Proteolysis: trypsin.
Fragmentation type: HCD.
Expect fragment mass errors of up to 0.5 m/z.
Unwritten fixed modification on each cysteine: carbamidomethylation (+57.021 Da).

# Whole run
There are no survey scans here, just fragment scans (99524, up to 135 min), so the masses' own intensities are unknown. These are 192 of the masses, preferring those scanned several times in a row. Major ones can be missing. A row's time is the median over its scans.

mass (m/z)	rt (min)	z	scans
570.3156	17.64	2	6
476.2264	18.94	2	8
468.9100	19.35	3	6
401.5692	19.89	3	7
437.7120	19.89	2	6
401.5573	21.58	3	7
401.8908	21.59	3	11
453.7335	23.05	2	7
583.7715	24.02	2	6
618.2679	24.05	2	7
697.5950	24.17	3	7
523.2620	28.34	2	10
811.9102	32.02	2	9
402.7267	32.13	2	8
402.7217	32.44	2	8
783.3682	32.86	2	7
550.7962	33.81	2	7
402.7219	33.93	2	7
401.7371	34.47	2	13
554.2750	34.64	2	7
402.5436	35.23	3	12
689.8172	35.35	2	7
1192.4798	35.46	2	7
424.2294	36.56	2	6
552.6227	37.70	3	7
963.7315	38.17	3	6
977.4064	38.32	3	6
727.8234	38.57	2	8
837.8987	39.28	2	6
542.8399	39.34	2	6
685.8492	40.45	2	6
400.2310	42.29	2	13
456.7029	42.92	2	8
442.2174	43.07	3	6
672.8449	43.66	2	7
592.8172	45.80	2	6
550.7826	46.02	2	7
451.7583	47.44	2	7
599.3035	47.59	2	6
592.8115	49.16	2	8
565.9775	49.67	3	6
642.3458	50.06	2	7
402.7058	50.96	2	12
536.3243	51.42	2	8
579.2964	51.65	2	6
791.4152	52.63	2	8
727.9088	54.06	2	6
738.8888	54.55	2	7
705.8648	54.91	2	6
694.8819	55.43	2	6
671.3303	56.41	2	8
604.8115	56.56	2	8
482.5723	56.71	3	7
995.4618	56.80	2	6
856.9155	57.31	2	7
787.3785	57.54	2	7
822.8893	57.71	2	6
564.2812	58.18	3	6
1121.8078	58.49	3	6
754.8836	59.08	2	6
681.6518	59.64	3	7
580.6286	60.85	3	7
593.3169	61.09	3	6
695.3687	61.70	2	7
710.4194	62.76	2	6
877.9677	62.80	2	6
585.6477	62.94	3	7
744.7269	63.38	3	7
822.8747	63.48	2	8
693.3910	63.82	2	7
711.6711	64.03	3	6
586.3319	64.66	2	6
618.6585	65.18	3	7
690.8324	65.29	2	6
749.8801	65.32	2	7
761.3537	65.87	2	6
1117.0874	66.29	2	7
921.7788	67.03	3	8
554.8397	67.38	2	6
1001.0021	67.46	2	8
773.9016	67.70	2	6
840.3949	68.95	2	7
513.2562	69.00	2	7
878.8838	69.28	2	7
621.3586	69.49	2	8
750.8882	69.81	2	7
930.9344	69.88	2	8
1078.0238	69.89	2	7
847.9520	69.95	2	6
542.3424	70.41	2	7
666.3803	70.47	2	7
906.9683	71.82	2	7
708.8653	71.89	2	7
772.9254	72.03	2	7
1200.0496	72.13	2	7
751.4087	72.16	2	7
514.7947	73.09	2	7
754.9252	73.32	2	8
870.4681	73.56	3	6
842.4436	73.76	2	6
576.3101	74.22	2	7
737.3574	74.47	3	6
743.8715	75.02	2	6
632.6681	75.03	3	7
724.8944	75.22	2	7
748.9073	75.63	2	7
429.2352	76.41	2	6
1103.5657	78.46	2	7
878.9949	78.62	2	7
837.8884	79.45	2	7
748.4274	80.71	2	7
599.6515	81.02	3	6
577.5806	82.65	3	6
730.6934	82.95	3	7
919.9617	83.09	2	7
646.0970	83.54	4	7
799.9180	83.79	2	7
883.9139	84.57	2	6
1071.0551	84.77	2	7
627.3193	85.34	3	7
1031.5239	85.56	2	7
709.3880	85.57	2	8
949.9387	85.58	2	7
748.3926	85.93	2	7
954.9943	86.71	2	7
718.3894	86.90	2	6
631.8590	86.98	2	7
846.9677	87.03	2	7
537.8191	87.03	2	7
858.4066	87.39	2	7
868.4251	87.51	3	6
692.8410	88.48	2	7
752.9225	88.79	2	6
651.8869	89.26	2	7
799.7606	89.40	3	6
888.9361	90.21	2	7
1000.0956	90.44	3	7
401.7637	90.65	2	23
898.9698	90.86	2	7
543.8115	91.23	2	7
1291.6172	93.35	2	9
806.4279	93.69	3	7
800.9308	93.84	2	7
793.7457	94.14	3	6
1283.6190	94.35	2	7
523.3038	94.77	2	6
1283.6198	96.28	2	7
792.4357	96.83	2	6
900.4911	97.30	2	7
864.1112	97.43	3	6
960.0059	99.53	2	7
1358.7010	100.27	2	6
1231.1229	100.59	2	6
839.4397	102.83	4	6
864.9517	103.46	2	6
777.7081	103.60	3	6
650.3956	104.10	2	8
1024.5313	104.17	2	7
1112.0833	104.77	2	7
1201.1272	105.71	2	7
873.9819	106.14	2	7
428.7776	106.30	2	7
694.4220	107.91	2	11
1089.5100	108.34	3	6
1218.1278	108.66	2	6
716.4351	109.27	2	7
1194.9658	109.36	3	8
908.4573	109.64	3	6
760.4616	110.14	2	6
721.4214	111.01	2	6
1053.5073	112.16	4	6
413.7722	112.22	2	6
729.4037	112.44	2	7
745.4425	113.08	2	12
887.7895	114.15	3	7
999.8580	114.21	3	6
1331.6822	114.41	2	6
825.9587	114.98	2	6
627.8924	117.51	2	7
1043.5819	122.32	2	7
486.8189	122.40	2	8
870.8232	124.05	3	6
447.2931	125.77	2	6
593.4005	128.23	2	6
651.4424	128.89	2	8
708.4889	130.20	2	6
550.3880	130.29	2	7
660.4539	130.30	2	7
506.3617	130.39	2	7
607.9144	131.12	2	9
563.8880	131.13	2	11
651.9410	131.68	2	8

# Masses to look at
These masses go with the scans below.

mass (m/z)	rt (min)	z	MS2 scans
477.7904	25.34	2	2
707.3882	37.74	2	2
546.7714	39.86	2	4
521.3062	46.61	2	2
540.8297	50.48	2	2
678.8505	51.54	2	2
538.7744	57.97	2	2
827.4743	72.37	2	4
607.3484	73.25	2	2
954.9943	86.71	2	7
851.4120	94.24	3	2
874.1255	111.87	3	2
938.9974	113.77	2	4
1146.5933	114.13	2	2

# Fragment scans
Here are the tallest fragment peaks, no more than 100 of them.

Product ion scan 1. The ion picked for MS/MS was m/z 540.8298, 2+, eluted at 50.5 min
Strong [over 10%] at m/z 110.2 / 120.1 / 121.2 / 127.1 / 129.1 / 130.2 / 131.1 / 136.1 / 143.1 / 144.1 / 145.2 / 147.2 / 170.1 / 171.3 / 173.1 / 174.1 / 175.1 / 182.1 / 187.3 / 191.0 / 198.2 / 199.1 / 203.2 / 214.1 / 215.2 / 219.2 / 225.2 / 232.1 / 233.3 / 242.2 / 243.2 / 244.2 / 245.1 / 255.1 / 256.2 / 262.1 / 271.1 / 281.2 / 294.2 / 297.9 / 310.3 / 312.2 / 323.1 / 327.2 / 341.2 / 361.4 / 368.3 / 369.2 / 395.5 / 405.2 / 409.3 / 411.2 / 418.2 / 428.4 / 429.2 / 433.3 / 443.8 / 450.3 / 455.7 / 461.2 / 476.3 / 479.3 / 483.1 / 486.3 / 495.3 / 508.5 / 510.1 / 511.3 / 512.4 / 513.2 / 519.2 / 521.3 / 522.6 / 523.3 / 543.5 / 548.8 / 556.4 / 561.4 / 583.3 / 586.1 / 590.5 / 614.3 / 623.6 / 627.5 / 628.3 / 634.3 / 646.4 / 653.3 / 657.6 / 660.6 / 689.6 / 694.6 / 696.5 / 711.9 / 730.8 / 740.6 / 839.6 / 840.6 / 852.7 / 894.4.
Assignments: 175.1 [y1]; 232.1 [y2]; 428.4 [y4]; 556.4 [y5]; 627.5 [y6]; 740.6 [y7]; 839.6 [y8]; 242.2 [b2]; 341.2 [b3]; 225.2 [b2-NH3]; 508.5 [b5-NH3]; 429.2 [y4 iso1]; 628.3 [y6 iso1]; 840.6 [y8 iso1]
Top hit: LQVLAQPVGR
Confidence in the match: secure
Also possible: nothing close

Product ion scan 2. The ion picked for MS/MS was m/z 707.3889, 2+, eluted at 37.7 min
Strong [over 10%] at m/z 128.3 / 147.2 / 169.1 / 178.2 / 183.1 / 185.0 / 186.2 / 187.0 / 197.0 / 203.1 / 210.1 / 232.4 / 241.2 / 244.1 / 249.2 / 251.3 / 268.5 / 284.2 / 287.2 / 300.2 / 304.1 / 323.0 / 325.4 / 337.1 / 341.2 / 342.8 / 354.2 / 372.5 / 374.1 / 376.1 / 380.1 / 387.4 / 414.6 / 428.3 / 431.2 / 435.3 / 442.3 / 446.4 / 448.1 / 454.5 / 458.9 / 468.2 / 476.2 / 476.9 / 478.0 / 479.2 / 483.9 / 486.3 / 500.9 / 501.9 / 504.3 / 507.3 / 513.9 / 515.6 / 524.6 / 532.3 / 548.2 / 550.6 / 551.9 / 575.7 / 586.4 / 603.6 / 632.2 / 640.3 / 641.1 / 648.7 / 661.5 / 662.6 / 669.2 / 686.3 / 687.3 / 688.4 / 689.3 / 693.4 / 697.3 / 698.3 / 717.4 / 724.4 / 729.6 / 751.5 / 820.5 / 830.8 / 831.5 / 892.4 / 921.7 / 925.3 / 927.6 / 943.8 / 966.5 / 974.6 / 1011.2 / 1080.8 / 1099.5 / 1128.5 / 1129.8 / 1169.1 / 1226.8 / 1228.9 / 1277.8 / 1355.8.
Assignments: 147.2 [y1]; 504.3 [y5]; 729.6 [y7]; 830.8 [y8]; 943.8 [y9]; 1129.8 [y11]; 1228.9 [y12]; 186.2 [b2]; 372.5 [b4]; 169.1 [b2-NH3]; 454.5 [b5-NH3]
Top hit: GQVSVITPQGQATK
Confidence in the match: secure
Also possible: nothing close

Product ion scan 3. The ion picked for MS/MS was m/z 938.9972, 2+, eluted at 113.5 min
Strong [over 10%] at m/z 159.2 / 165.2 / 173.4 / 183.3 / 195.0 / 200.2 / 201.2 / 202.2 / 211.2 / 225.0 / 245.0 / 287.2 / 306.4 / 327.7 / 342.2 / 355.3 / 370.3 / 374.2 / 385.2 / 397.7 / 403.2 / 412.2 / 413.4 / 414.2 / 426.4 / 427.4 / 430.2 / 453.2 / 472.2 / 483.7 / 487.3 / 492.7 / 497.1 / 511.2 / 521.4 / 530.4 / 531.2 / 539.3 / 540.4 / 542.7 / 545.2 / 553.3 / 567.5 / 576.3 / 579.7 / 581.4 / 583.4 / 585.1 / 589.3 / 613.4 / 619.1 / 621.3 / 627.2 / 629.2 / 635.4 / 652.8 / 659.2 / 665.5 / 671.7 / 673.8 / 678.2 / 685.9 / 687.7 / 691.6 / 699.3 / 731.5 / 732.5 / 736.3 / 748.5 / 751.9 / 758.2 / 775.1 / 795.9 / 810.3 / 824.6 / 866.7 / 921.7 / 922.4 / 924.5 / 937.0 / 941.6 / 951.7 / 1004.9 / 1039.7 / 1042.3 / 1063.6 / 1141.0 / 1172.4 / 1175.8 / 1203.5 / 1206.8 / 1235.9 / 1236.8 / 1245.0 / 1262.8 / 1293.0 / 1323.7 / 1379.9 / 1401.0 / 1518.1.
Assignments: 671.7 [y5]; 1039.7 [y9]; 1235.9 [y11]; 1293.0 [y12]; 1379.9 [y13]; 159.2 [b2]; 385.2 [b4]; 1206.8 [b13]; 567.5 [b6-H2O]; 1236.8 [y11 iso1]
Top hit: TGEPISGPVVVGIMYVMK
Confidence in the match: probable
Also possible: nothing close

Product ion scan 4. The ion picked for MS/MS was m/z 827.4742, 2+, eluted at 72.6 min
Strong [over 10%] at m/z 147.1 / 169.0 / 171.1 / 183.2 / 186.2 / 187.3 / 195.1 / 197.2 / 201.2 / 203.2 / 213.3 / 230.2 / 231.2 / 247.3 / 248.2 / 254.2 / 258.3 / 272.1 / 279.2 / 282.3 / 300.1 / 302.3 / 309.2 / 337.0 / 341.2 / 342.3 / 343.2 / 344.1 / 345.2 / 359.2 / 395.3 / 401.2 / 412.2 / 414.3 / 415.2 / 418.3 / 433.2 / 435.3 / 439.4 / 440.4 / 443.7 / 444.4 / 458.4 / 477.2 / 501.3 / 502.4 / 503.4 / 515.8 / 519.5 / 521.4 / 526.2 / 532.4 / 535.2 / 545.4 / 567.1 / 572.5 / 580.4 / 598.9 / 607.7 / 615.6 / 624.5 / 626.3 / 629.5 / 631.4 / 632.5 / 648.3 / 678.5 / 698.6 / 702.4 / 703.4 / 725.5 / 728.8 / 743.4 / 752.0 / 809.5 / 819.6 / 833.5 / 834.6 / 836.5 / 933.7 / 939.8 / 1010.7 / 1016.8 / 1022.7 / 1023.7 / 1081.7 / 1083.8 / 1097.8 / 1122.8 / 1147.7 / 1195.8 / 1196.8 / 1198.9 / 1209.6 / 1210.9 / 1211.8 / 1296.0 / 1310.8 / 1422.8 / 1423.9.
Assignments: 147.1 [y1]; 501.3 [y5]; 743.4 [y7]; 939.8 [y9]; 1010.7 [y10]; 1097.8 [y11]; 1196.8 [y12]; 598.9 [y12 2+]; 1296.0 [y13]; 187.3 [b2]; 258.3 [b3]; 359.2 [b4]; 458.4 [b5]; 341.2 [b4-H2O]; 440.4 [b5-H2O]; 626.3 [b7-H2O]; 230.2 [a3]; 502.4 [y5 iso1]
Top hit: SVATVVSAPVLEPGTVK
Confidence in the match: secure
Also possible: nothing close

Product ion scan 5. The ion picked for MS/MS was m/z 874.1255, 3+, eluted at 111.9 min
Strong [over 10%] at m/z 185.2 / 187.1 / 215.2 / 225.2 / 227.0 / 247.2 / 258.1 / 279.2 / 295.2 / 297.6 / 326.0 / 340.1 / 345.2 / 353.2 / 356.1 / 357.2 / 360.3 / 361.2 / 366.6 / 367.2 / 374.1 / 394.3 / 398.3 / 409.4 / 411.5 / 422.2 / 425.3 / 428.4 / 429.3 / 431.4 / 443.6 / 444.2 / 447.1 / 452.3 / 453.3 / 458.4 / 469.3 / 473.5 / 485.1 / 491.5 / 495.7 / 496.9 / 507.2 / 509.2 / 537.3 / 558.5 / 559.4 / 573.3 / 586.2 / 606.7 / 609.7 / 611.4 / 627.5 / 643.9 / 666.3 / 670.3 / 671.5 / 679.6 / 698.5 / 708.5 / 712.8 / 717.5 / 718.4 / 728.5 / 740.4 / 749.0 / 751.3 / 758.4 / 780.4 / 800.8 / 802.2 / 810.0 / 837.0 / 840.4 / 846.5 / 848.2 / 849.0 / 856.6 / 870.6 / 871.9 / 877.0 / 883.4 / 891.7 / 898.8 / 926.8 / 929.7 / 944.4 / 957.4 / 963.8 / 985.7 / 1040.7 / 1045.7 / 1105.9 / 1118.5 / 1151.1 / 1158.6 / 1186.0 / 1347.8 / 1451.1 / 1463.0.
Assignments: 558.5 [y5]; 671.5 [y6]; 728.5 [y7]; 870.6 [y9]; 985.7 [y10]; 1463.0 [y14]; 810.0 [y16 2+]; 215.2 [b2]; 1158.6 [b11]
Top hit: LTEIFETAPGVYSNLDAAGLLAAQR
Confidence in the match: probable
Also possible: nothing close

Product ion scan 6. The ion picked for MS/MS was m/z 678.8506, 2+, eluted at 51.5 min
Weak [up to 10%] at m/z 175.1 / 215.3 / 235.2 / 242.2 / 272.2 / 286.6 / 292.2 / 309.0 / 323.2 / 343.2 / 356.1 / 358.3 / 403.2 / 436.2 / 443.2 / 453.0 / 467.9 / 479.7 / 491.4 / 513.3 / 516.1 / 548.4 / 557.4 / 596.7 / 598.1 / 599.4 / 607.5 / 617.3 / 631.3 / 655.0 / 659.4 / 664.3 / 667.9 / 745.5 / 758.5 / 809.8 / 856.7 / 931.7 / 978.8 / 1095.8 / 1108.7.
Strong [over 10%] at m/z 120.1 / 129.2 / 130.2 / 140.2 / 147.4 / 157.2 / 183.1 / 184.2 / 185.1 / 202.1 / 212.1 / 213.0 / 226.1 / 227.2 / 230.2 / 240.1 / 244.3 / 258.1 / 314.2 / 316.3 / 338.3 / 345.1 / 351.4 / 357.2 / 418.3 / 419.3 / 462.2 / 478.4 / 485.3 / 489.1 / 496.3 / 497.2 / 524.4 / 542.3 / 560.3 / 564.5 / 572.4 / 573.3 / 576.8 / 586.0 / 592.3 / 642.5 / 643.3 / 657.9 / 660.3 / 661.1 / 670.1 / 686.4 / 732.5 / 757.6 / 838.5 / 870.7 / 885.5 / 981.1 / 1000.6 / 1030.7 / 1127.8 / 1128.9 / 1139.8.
Assignments: 147.4 [y1]; 244.3 [y2]; 357.2 [y3]; 485.3 [y4]; 572.4 [y5]; 643.3 [y6]; 757.6 [y7]; 870.7 [y8]; 1030.7 [y9]; 1127.8 [y10]; 564.5 [y10 2+]; 230.2 [b2]; 1000.6 [b9]; 129.2 [y1-H2O]; 212.1 [b2-H2O]; 202.1 [a2]; 670.1 [precursor-H2O 2+]; 758.5 [y7 iso1]; 1128.9 [y10 iso1]
Top hit: QTPCLNASQLPK
Confidence in the match: probable
Also possible: nothing close

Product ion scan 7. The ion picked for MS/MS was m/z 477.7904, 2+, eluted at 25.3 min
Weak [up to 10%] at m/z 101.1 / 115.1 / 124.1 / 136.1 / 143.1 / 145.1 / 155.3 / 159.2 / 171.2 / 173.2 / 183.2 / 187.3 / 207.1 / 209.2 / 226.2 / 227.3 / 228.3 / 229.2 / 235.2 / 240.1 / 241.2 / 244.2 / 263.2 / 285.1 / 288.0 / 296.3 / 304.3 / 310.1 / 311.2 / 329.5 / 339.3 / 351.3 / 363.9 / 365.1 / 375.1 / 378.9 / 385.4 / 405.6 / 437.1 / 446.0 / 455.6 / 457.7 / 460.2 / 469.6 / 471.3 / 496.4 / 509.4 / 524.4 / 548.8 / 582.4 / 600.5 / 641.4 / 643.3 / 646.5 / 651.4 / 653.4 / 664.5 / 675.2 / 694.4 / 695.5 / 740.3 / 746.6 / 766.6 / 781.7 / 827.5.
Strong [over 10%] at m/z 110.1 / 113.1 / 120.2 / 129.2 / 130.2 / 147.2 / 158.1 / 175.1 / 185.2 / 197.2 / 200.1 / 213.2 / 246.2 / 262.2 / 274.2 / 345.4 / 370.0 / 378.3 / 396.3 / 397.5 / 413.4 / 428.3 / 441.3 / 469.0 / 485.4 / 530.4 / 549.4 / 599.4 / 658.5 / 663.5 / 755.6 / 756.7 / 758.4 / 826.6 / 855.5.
Assignments: 175.1 [y1]; 304.3 [y2]; 530.4 [y4]; 658.5 [y5]; 755.6 [y6]; 378.3 [y6 2+]; 826.6 [y7]; 200.1 [b2]; 651.4 [b6]; 158.1 [y1-NH3]; 183.2 [b2-NH3]; 101.1 [a1]; 469.0 [precursor-H2O 2+]; 756.7 [y6 iso1]; 827.5 [y7 iso1]
Top hit: KAPQLIER
Confidence in the match: probable
Also possible: nothing close

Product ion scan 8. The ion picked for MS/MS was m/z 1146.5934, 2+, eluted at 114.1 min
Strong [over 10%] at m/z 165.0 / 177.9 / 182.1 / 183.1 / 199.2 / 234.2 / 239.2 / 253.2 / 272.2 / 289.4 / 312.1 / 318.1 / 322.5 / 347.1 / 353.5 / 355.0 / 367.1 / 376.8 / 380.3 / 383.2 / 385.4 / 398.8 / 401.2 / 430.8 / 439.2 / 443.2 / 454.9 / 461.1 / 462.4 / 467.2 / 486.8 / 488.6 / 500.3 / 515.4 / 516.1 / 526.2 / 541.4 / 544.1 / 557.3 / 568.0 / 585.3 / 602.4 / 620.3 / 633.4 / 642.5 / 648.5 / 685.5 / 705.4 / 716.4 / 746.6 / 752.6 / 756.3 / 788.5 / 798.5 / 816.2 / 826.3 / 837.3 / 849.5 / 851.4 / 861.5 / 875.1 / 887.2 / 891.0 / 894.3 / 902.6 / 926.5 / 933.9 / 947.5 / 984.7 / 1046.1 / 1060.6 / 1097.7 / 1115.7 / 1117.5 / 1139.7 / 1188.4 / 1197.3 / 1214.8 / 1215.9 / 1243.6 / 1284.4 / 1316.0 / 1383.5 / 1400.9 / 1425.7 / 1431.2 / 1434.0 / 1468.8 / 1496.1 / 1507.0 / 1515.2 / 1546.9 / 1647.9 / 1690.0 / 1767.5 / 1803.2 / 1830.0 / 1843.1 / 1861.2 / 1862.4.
Assignments: 272.2 [y2]; 385.4 [y3]; 1115.7 [y10]; 1214.8 [y11]; 1316.0 [y12]; 716.4 [y13 2+]; 1861.2 [y17]; 318.1 [b3]; 633.4 [b6]; 746.6 [b7]; 861.5 [b8]; 500.3 [b5-H2O]; 1400.9 [b13-NH3]; 1862.4 [y17 iso1]
Top hit: FGIISDLDDTVIQSDVTSLPR as its M+1 isotope
Confidence in the match: secure
Also possible: nothing close

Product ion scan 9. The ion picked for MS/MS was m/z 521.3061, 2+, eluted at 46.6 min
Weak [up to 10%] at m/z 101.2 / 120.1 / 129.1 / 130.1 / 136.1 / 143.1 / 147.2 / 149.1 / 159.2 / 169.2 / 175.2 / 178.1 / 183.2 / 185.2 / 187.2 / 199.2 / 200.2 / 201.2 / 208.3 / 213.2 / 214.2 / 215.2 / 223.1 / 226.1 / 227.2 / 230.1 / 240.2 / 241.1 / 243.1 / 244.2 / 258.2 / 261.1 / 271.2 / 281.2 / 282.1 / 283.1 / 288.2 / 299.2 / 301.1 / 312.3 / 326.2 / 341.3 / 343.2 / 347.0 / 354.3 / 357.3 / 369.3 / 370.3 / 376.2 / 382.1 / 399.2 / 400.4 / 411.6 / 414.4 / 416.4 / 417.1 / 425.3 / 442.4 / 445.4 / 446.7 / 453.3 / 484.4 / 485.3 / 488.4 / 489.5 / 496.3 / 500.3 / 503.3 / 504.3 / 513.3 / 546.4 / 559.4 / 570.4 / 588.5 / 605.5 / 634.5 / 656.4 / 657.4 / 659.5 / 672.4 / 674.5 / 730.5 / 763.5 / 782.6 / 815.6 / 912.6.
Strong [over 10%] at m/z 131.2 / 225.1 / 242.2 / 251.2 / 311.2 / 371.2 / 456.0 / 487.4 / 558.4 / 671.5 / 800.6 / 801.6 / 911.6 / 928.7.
Assignments: 175.2 [y1]; 288.2 [y2]; 416.4 [y3]; 487.4 [y4]; 558.4 [y5]; 671.5 [y6]; 800.6 [y7]; 928.7 [y8]; 242.2 [b2]; 371.2 [b3]; 484.4 [b4]; 782.6 [y7-H2O]; 911.6 [y8-NH3]; 456.0 [y8-H2O 2+]; 225.1 [b2-NH3]; 354.3 [b3-NH3]; 214.2 [a2]; 488.4 [y4 iso1]; 559.4 [y5 iso1]; 672.4 [y6 iso1]; 801.6 [y7 iso1]; 912.6 [y8-NH3 iso1]
Top hit: IQELAAQIR
Confidence in the match: secure
Also possible: nothing close

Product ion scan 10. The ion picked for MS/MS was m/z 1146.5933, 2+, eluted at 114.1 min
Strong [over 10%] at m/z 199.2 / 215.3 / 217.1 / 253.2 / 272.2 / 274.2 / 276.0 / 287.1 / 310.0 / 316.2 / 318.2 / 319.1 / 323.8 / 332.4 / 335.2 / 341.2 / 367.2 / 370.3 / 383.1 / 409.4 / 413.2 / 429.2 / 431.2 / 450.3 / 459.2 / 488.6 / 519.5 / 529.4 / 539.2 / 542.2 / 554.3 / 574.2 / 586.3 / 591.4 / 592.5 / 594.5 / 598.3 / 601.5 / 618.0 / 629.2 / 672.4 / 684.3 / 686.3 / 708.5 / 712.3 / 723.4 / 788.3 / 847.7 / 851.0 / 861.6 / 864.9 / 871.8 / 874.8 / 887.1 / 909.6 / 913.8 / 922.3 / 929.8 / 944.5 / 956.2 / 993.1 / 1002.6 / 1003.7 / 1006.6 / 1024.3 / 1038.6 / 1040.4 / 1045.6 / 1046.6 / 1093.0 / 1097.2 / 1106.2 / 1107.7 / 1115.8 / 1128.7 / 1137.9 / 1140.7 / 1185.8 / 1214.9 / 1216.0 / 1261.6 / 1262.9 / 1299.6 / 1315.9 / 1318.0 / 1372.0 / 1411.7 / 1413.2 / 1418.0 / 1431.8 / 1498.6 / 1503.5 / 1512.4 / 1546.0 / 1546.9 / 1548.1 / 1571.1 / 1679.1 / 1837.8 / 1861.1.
Assignments: 272.2 [y2]; 672.4 [y6]; 1002.6 [y9]; 1115.8 [y10]; 1214.9 [y11]; 1315.9 [y12]; 1546.0 [y14]; 1861.1 [y17]; 318.2 [b3]; 431.2 [b4]; 861.6 [b8]; 1418.0 [b13]; 922.3 [y17-H2O 2+]; 1216.0 [y11 iso1]; 1546.9 [y14 iso1]
Top hit: FGIISDLDDTVIQSDVTSLPR as its M+1 isotope
Confidence in the match: secure
Also possible: nothing close

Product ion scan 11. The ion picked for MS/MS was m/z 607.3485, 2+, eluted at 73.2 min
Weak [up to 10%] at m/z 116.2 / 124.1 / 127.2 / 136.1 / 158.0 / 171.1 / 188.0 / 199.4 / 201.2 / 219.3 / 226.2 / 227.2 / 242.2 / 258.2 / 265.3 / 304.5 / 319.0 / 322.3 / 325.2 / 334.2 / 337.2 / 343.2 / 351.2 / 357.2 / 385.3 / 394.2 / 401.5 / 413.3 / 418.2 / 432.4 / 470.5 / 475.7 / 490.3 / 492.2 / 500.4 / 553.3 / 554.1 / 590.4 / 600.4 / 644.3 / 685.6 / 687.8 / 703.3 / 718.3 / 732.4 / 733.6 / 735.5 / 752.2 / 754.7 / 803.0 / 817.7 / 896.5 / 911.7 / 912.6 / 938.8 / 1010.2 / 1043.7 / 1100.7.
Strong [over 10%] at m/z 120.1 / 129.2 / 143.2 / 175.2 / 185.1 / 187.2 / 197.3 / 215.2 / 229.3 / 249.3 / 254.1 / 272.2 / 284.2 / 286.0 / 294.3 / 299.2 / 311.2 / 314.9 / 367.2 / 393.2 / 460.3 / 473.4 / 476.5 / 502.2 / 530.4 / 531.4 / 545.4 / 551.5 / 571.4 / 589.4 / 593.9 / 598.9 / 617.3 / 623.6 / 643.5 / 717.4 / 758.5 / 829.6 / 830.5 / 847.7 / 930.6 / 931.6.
Assignments: 175.2 [y1]; 473.4 [y4]; 530.4 [y5]; 643.5 [y6]; 322.3 [y6 2+]; 758.5 [y7]; 829.6 [y8]; 930.6 [y9]; 1043.7 [y10]; 1100.7 [y11]; 171.1 [b2]; 284.2 [b3]; 385.3 [b4]; 571.4 [b6]; 911.7 [b10]; 553.3 [b6-H2O]; 143.2 [a2]; 357.2 [a4]; 531.4 [y5 iso1]; 644.3 [y6 iso1]; 830.5 [y8 iso1]; 931.6 [y9 iso1]
Top hit: LGITADLGGLQR
Confidence in the match: secure
Also possible: nothing close

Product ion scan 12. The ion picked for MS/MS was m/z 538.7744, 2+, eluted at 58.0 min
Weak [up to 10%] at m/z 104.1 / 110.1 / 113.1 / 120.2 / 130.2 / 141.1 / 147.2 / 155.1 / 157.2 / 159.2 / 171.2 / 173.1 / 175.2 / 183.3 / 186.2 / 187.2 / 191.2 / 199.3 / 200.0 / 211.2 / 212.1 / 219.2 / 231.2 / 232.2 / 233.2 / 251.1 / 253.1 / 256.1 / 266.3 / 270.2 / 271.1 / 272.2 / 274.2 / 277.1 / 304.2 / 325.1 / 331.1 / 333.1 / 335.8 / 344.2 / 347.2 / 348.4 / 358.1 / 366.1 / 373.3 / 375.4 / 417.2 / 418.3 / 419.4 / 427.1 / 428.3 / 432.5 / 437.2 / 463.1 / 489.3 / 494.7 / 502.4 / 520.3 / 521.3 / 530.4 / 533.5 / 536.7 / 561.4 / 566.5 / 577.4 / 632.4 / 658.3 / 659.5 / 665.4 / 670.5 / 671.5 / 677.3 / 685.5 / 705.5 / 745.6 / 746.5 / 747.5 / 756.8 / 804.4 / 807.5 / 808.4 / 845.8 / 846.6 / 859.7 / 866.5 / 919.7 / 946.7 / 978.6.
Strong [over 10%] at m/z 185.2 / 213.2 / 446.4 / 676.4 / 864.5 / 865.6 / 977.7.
Assignments: 175.2 [y1]; 375.4 [y3]; 446.4 [y4]; 561.4 [y5]; 676.4 [y6]; 807.5 [y7]; 864.5 [y8]; 977.7 [y9]; 489.3 [y9 2+]; 213.2 [b2]; 185.2 [a2]; 104.1 [Imm-M]; 677.3 [y6 iso1]; 808.4 [y7 iso1]; 865.6 [y8 iso1]; 978.6 [y9 iso1]
Top hit: VLGMDDASIR
Confidence in the match: secure
Also possible: nothing close

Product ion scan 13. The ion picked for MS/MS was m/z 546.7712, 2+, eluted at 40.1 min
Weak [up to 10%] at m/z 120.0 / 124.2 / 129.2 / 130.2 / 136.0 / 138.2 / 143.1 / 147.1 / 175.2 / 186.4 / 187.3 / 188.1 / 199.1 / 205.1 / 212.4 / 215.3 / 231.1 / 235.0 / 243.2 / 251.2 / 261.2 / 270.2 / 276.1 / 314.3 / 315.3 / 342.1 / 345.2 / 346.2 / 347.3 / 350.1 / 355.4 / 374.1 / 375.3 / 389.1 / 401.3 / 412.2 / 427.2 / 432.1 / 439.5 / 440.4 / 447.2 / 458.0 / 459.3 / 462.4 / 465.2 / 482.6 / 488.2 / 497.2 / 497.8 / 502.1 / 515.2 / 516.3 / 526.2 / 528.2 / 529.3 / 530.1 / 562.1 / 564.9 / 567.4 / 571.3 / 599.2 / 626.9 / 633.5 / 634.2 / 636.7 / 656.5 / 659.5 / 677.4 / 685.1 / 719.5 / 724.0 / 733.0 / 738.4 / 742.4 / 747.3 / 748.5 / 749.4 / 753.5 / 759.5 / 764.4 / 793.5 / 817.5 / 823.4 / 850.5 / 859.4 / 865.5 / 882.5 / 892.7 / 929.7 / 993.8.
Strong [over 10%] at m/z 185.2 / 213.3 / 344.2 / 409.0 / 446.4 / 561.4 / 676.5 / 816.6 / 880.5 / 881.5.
Against scan 12, this peptide measures about 15.99 Da heavier. The peaks in common include scan 12's b2, y1, y3, y4, y5 and y6. Shifted by that mass: scan 12's y7 to 823.4, y8 to 880.5.
Assignments: 175.2 [y1]; 375.3 [y3]; 446.4 [y4]; 561.4 [y5]; 676.5 [y6]; 823.4 [y7]; 412.2 [y7 2+]; 880.5 [y8]; 213.3 [b2]; 185.2 [a2]; 677.4 [y6 iso1]; 881.5 [y8 iso1]
Top hit: VLGM(+15.99)DDASIR
Confidence in the match: secure
Also possible: nothing close

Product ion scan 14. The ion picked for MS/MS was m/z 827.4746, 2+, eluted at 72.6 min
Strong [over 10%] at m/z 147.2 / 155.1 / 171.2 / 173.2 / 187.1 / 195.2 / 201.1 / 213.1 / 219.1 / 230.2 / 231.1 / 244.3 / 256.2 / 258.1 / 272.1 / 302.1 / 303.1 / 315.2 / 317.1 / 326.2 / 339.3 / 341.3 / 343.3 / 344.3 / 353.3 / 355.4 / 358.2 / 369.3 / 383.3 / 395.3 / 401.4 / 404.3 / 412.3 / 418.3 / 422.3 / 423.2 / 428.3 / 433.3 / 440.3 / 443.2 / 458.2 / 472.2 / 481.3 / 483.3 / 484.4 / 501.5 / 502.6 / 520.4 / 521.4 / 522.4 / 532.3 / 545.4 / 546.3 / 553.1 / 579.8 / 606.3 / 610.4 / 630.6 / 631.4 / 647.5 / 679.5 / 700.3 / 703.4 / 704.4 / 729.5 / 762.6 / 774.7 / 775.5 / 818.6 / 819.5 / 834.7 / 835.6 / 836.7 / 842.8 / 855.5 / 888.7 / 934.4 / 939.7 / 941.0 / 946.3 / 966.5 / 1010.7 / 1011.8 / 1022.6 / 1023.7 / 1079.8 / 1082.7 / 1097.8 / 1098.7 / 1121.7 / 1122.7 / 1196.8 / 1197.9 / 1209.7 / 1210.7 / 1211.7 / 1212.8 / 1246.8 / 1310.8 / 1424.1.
The same precursor as scan 4 and at about the same time. The peaks in common include that scan's b2, b5, y1, y5, y9, y10, y11 and y12.
Assignments: 147.2 [y1]; 404.3 [y4]; 501.5 [y5]; 630.6 [y6]; 842.8 [y8]; 939.7 [y9]; 1010.7 [y10]; 1097.8 [y11]; 1196.8 [y12]; 187.1 [b2]; 458.2 [b5]; 484.4 [y5-NH3]; 1079.8 [y11-H2O]; 341.3 [b4-H2O]; 440.3 [b5-H2O]; 230.2 [a3]; 818.6 [precursor-H2O 2+]; 502.6 [y5 iso1]; 1011.8 [y10 iso1]; 1098.7 [y11 iso1]; 1197.9 [y12 iso1]
Top hit: SVATVVSAPVLEPGTVK
Confidence in the match: secure
Also possible: nothing close

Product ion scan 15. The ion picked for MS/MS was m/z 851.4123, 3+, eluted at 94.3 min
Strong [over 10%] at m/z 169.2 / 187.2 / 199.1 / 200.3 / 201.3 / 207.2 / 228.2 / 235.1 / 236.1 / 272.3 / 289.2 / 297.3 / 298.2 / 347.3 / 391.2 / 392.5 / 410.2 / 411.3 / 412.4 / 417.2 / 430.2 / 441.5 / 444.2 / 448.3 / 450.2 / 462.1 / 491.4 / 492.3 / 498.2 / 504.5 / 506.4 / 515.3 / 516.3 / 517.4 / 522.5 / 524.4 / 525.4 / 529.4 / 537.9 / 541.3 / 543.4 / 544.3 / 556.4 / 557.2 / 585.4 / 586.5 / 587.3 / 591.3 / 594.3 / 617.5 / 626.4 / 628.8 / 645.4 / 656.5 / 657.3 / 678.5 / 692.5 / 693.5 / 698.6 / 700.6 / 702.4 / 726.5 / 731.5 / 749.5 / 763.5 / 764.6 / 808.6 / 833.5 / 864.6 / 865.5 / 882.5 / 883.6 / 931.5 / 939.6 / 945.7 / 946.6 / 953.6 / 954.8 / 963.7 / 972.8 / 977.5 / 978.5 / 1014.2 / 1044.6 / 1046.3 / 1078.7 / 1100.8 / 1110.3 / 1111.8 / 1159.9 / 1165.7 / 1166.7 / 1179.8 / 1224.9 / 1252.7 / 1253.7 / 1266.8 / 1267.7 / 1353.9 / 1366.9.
Assignments: 347.3 [y3]; 448.3 [y4]; 585.4 [y5]; 698.6 [y6]; 882.5 [y8]; 1111.8 [y10]; 556.4 [y10 2+]; 1224.9 [y11]; 1353.9 [y12]; 972.8 [y17 2+]; 1046.3 [y18 2+]; 1110.3 [y20 2+]; 1159.9 [y21 2+]; 235.1 [b2]; 391.2 [b4]; 462.1 [b5]; 207.2 [a2]; 586.5 [y5 iso1]
Top hit: YAVGAFNTNNM(+15.99)EITQAIIHTAEK
Confidence in the match: probable
Also possible: nothing close

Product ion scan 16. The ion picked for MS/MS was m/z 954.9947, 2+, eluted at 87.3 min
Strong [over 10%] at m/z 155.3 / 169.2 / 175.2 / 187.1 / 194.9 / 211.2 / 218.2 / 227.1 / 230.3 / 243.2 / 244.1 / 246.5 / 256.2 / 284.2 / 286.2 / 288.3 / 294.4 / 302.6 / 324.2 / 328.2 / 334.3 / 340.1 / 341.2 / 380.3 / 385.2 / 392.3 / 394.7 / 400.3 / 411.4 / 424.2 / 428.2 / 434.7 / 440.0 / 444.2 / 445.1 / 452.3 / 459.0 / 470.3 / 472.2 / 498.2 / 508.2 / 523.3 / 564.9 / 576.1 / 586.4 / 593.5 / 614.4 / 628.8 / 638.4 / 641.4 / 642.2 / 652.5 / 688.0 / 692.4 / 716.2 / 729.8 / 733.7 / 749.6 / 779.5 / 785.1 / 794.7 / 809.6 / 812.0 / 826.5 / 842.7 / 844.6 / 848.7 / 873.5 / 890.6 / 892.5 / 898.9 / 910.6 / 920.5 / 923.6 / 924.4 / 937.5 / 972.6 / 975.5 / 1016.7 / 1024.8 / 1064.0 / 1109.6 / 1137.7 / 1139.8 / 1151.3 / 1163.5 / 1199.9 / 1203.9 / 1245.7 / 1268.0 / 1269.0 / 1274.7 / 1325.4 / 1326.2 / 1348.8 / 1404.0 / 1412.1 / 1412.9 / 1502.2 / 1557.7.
Relative to scan 3, this peptide measures about 31.99 Da heavier. Shared peaks include scan 3's b4. Shifted by that mass: scan 3's y11 to 1268.0, y13 to 1412.1.
Assignments: 294.4 [y2]; 873.5 [y7]; 972.6 [y8]; 1268.0 [y11]; 1412.1 [y13]; 288.3 [b3]; 385.2 [b4]; 498.2 [b5]; 642.2 [b7]; 937.5 [b10]; 1269.0 [y11 iso1]; 1412.9 [y13 iso1]
Top hit: TGEPISGPVVVGIM(+15.99)YVM(+15.99)K
Confidence in the match: probable
Also possible: nothing close

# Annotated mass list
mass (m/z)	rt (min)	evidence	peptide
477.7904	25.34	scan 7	KAPQLIER
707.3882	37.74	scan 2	GQVSVITPQGQATK
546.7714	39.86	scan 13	VLGM(+15.99)DDASIR
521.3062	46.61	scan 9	IQELAAQIR
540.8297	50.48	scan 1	LQVLAQPVGR
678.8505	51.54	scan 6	QTPCLNASQLPK
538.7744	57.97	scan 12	VLGMDDASIR
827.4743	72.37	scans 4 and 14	SVATVVSAPVLEPGTVK
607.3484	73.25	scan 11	LGITADLGGLQR
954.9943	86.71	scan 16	TGEPISGPVVVGIM(+15.99)YVM(+15.99)K
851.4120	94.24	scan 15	YAVGAFNTNNM(+15.99)EITQAIIHTAEK
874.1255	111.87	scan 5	LTEIFETAPGVYSNLDAAGLLAAQR
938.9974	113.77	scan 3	TGEPISGPVVVGIMYVMK
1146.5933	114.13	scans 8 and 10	FGIISDLDDTVIQSDVTSLPR as its M+1 isotope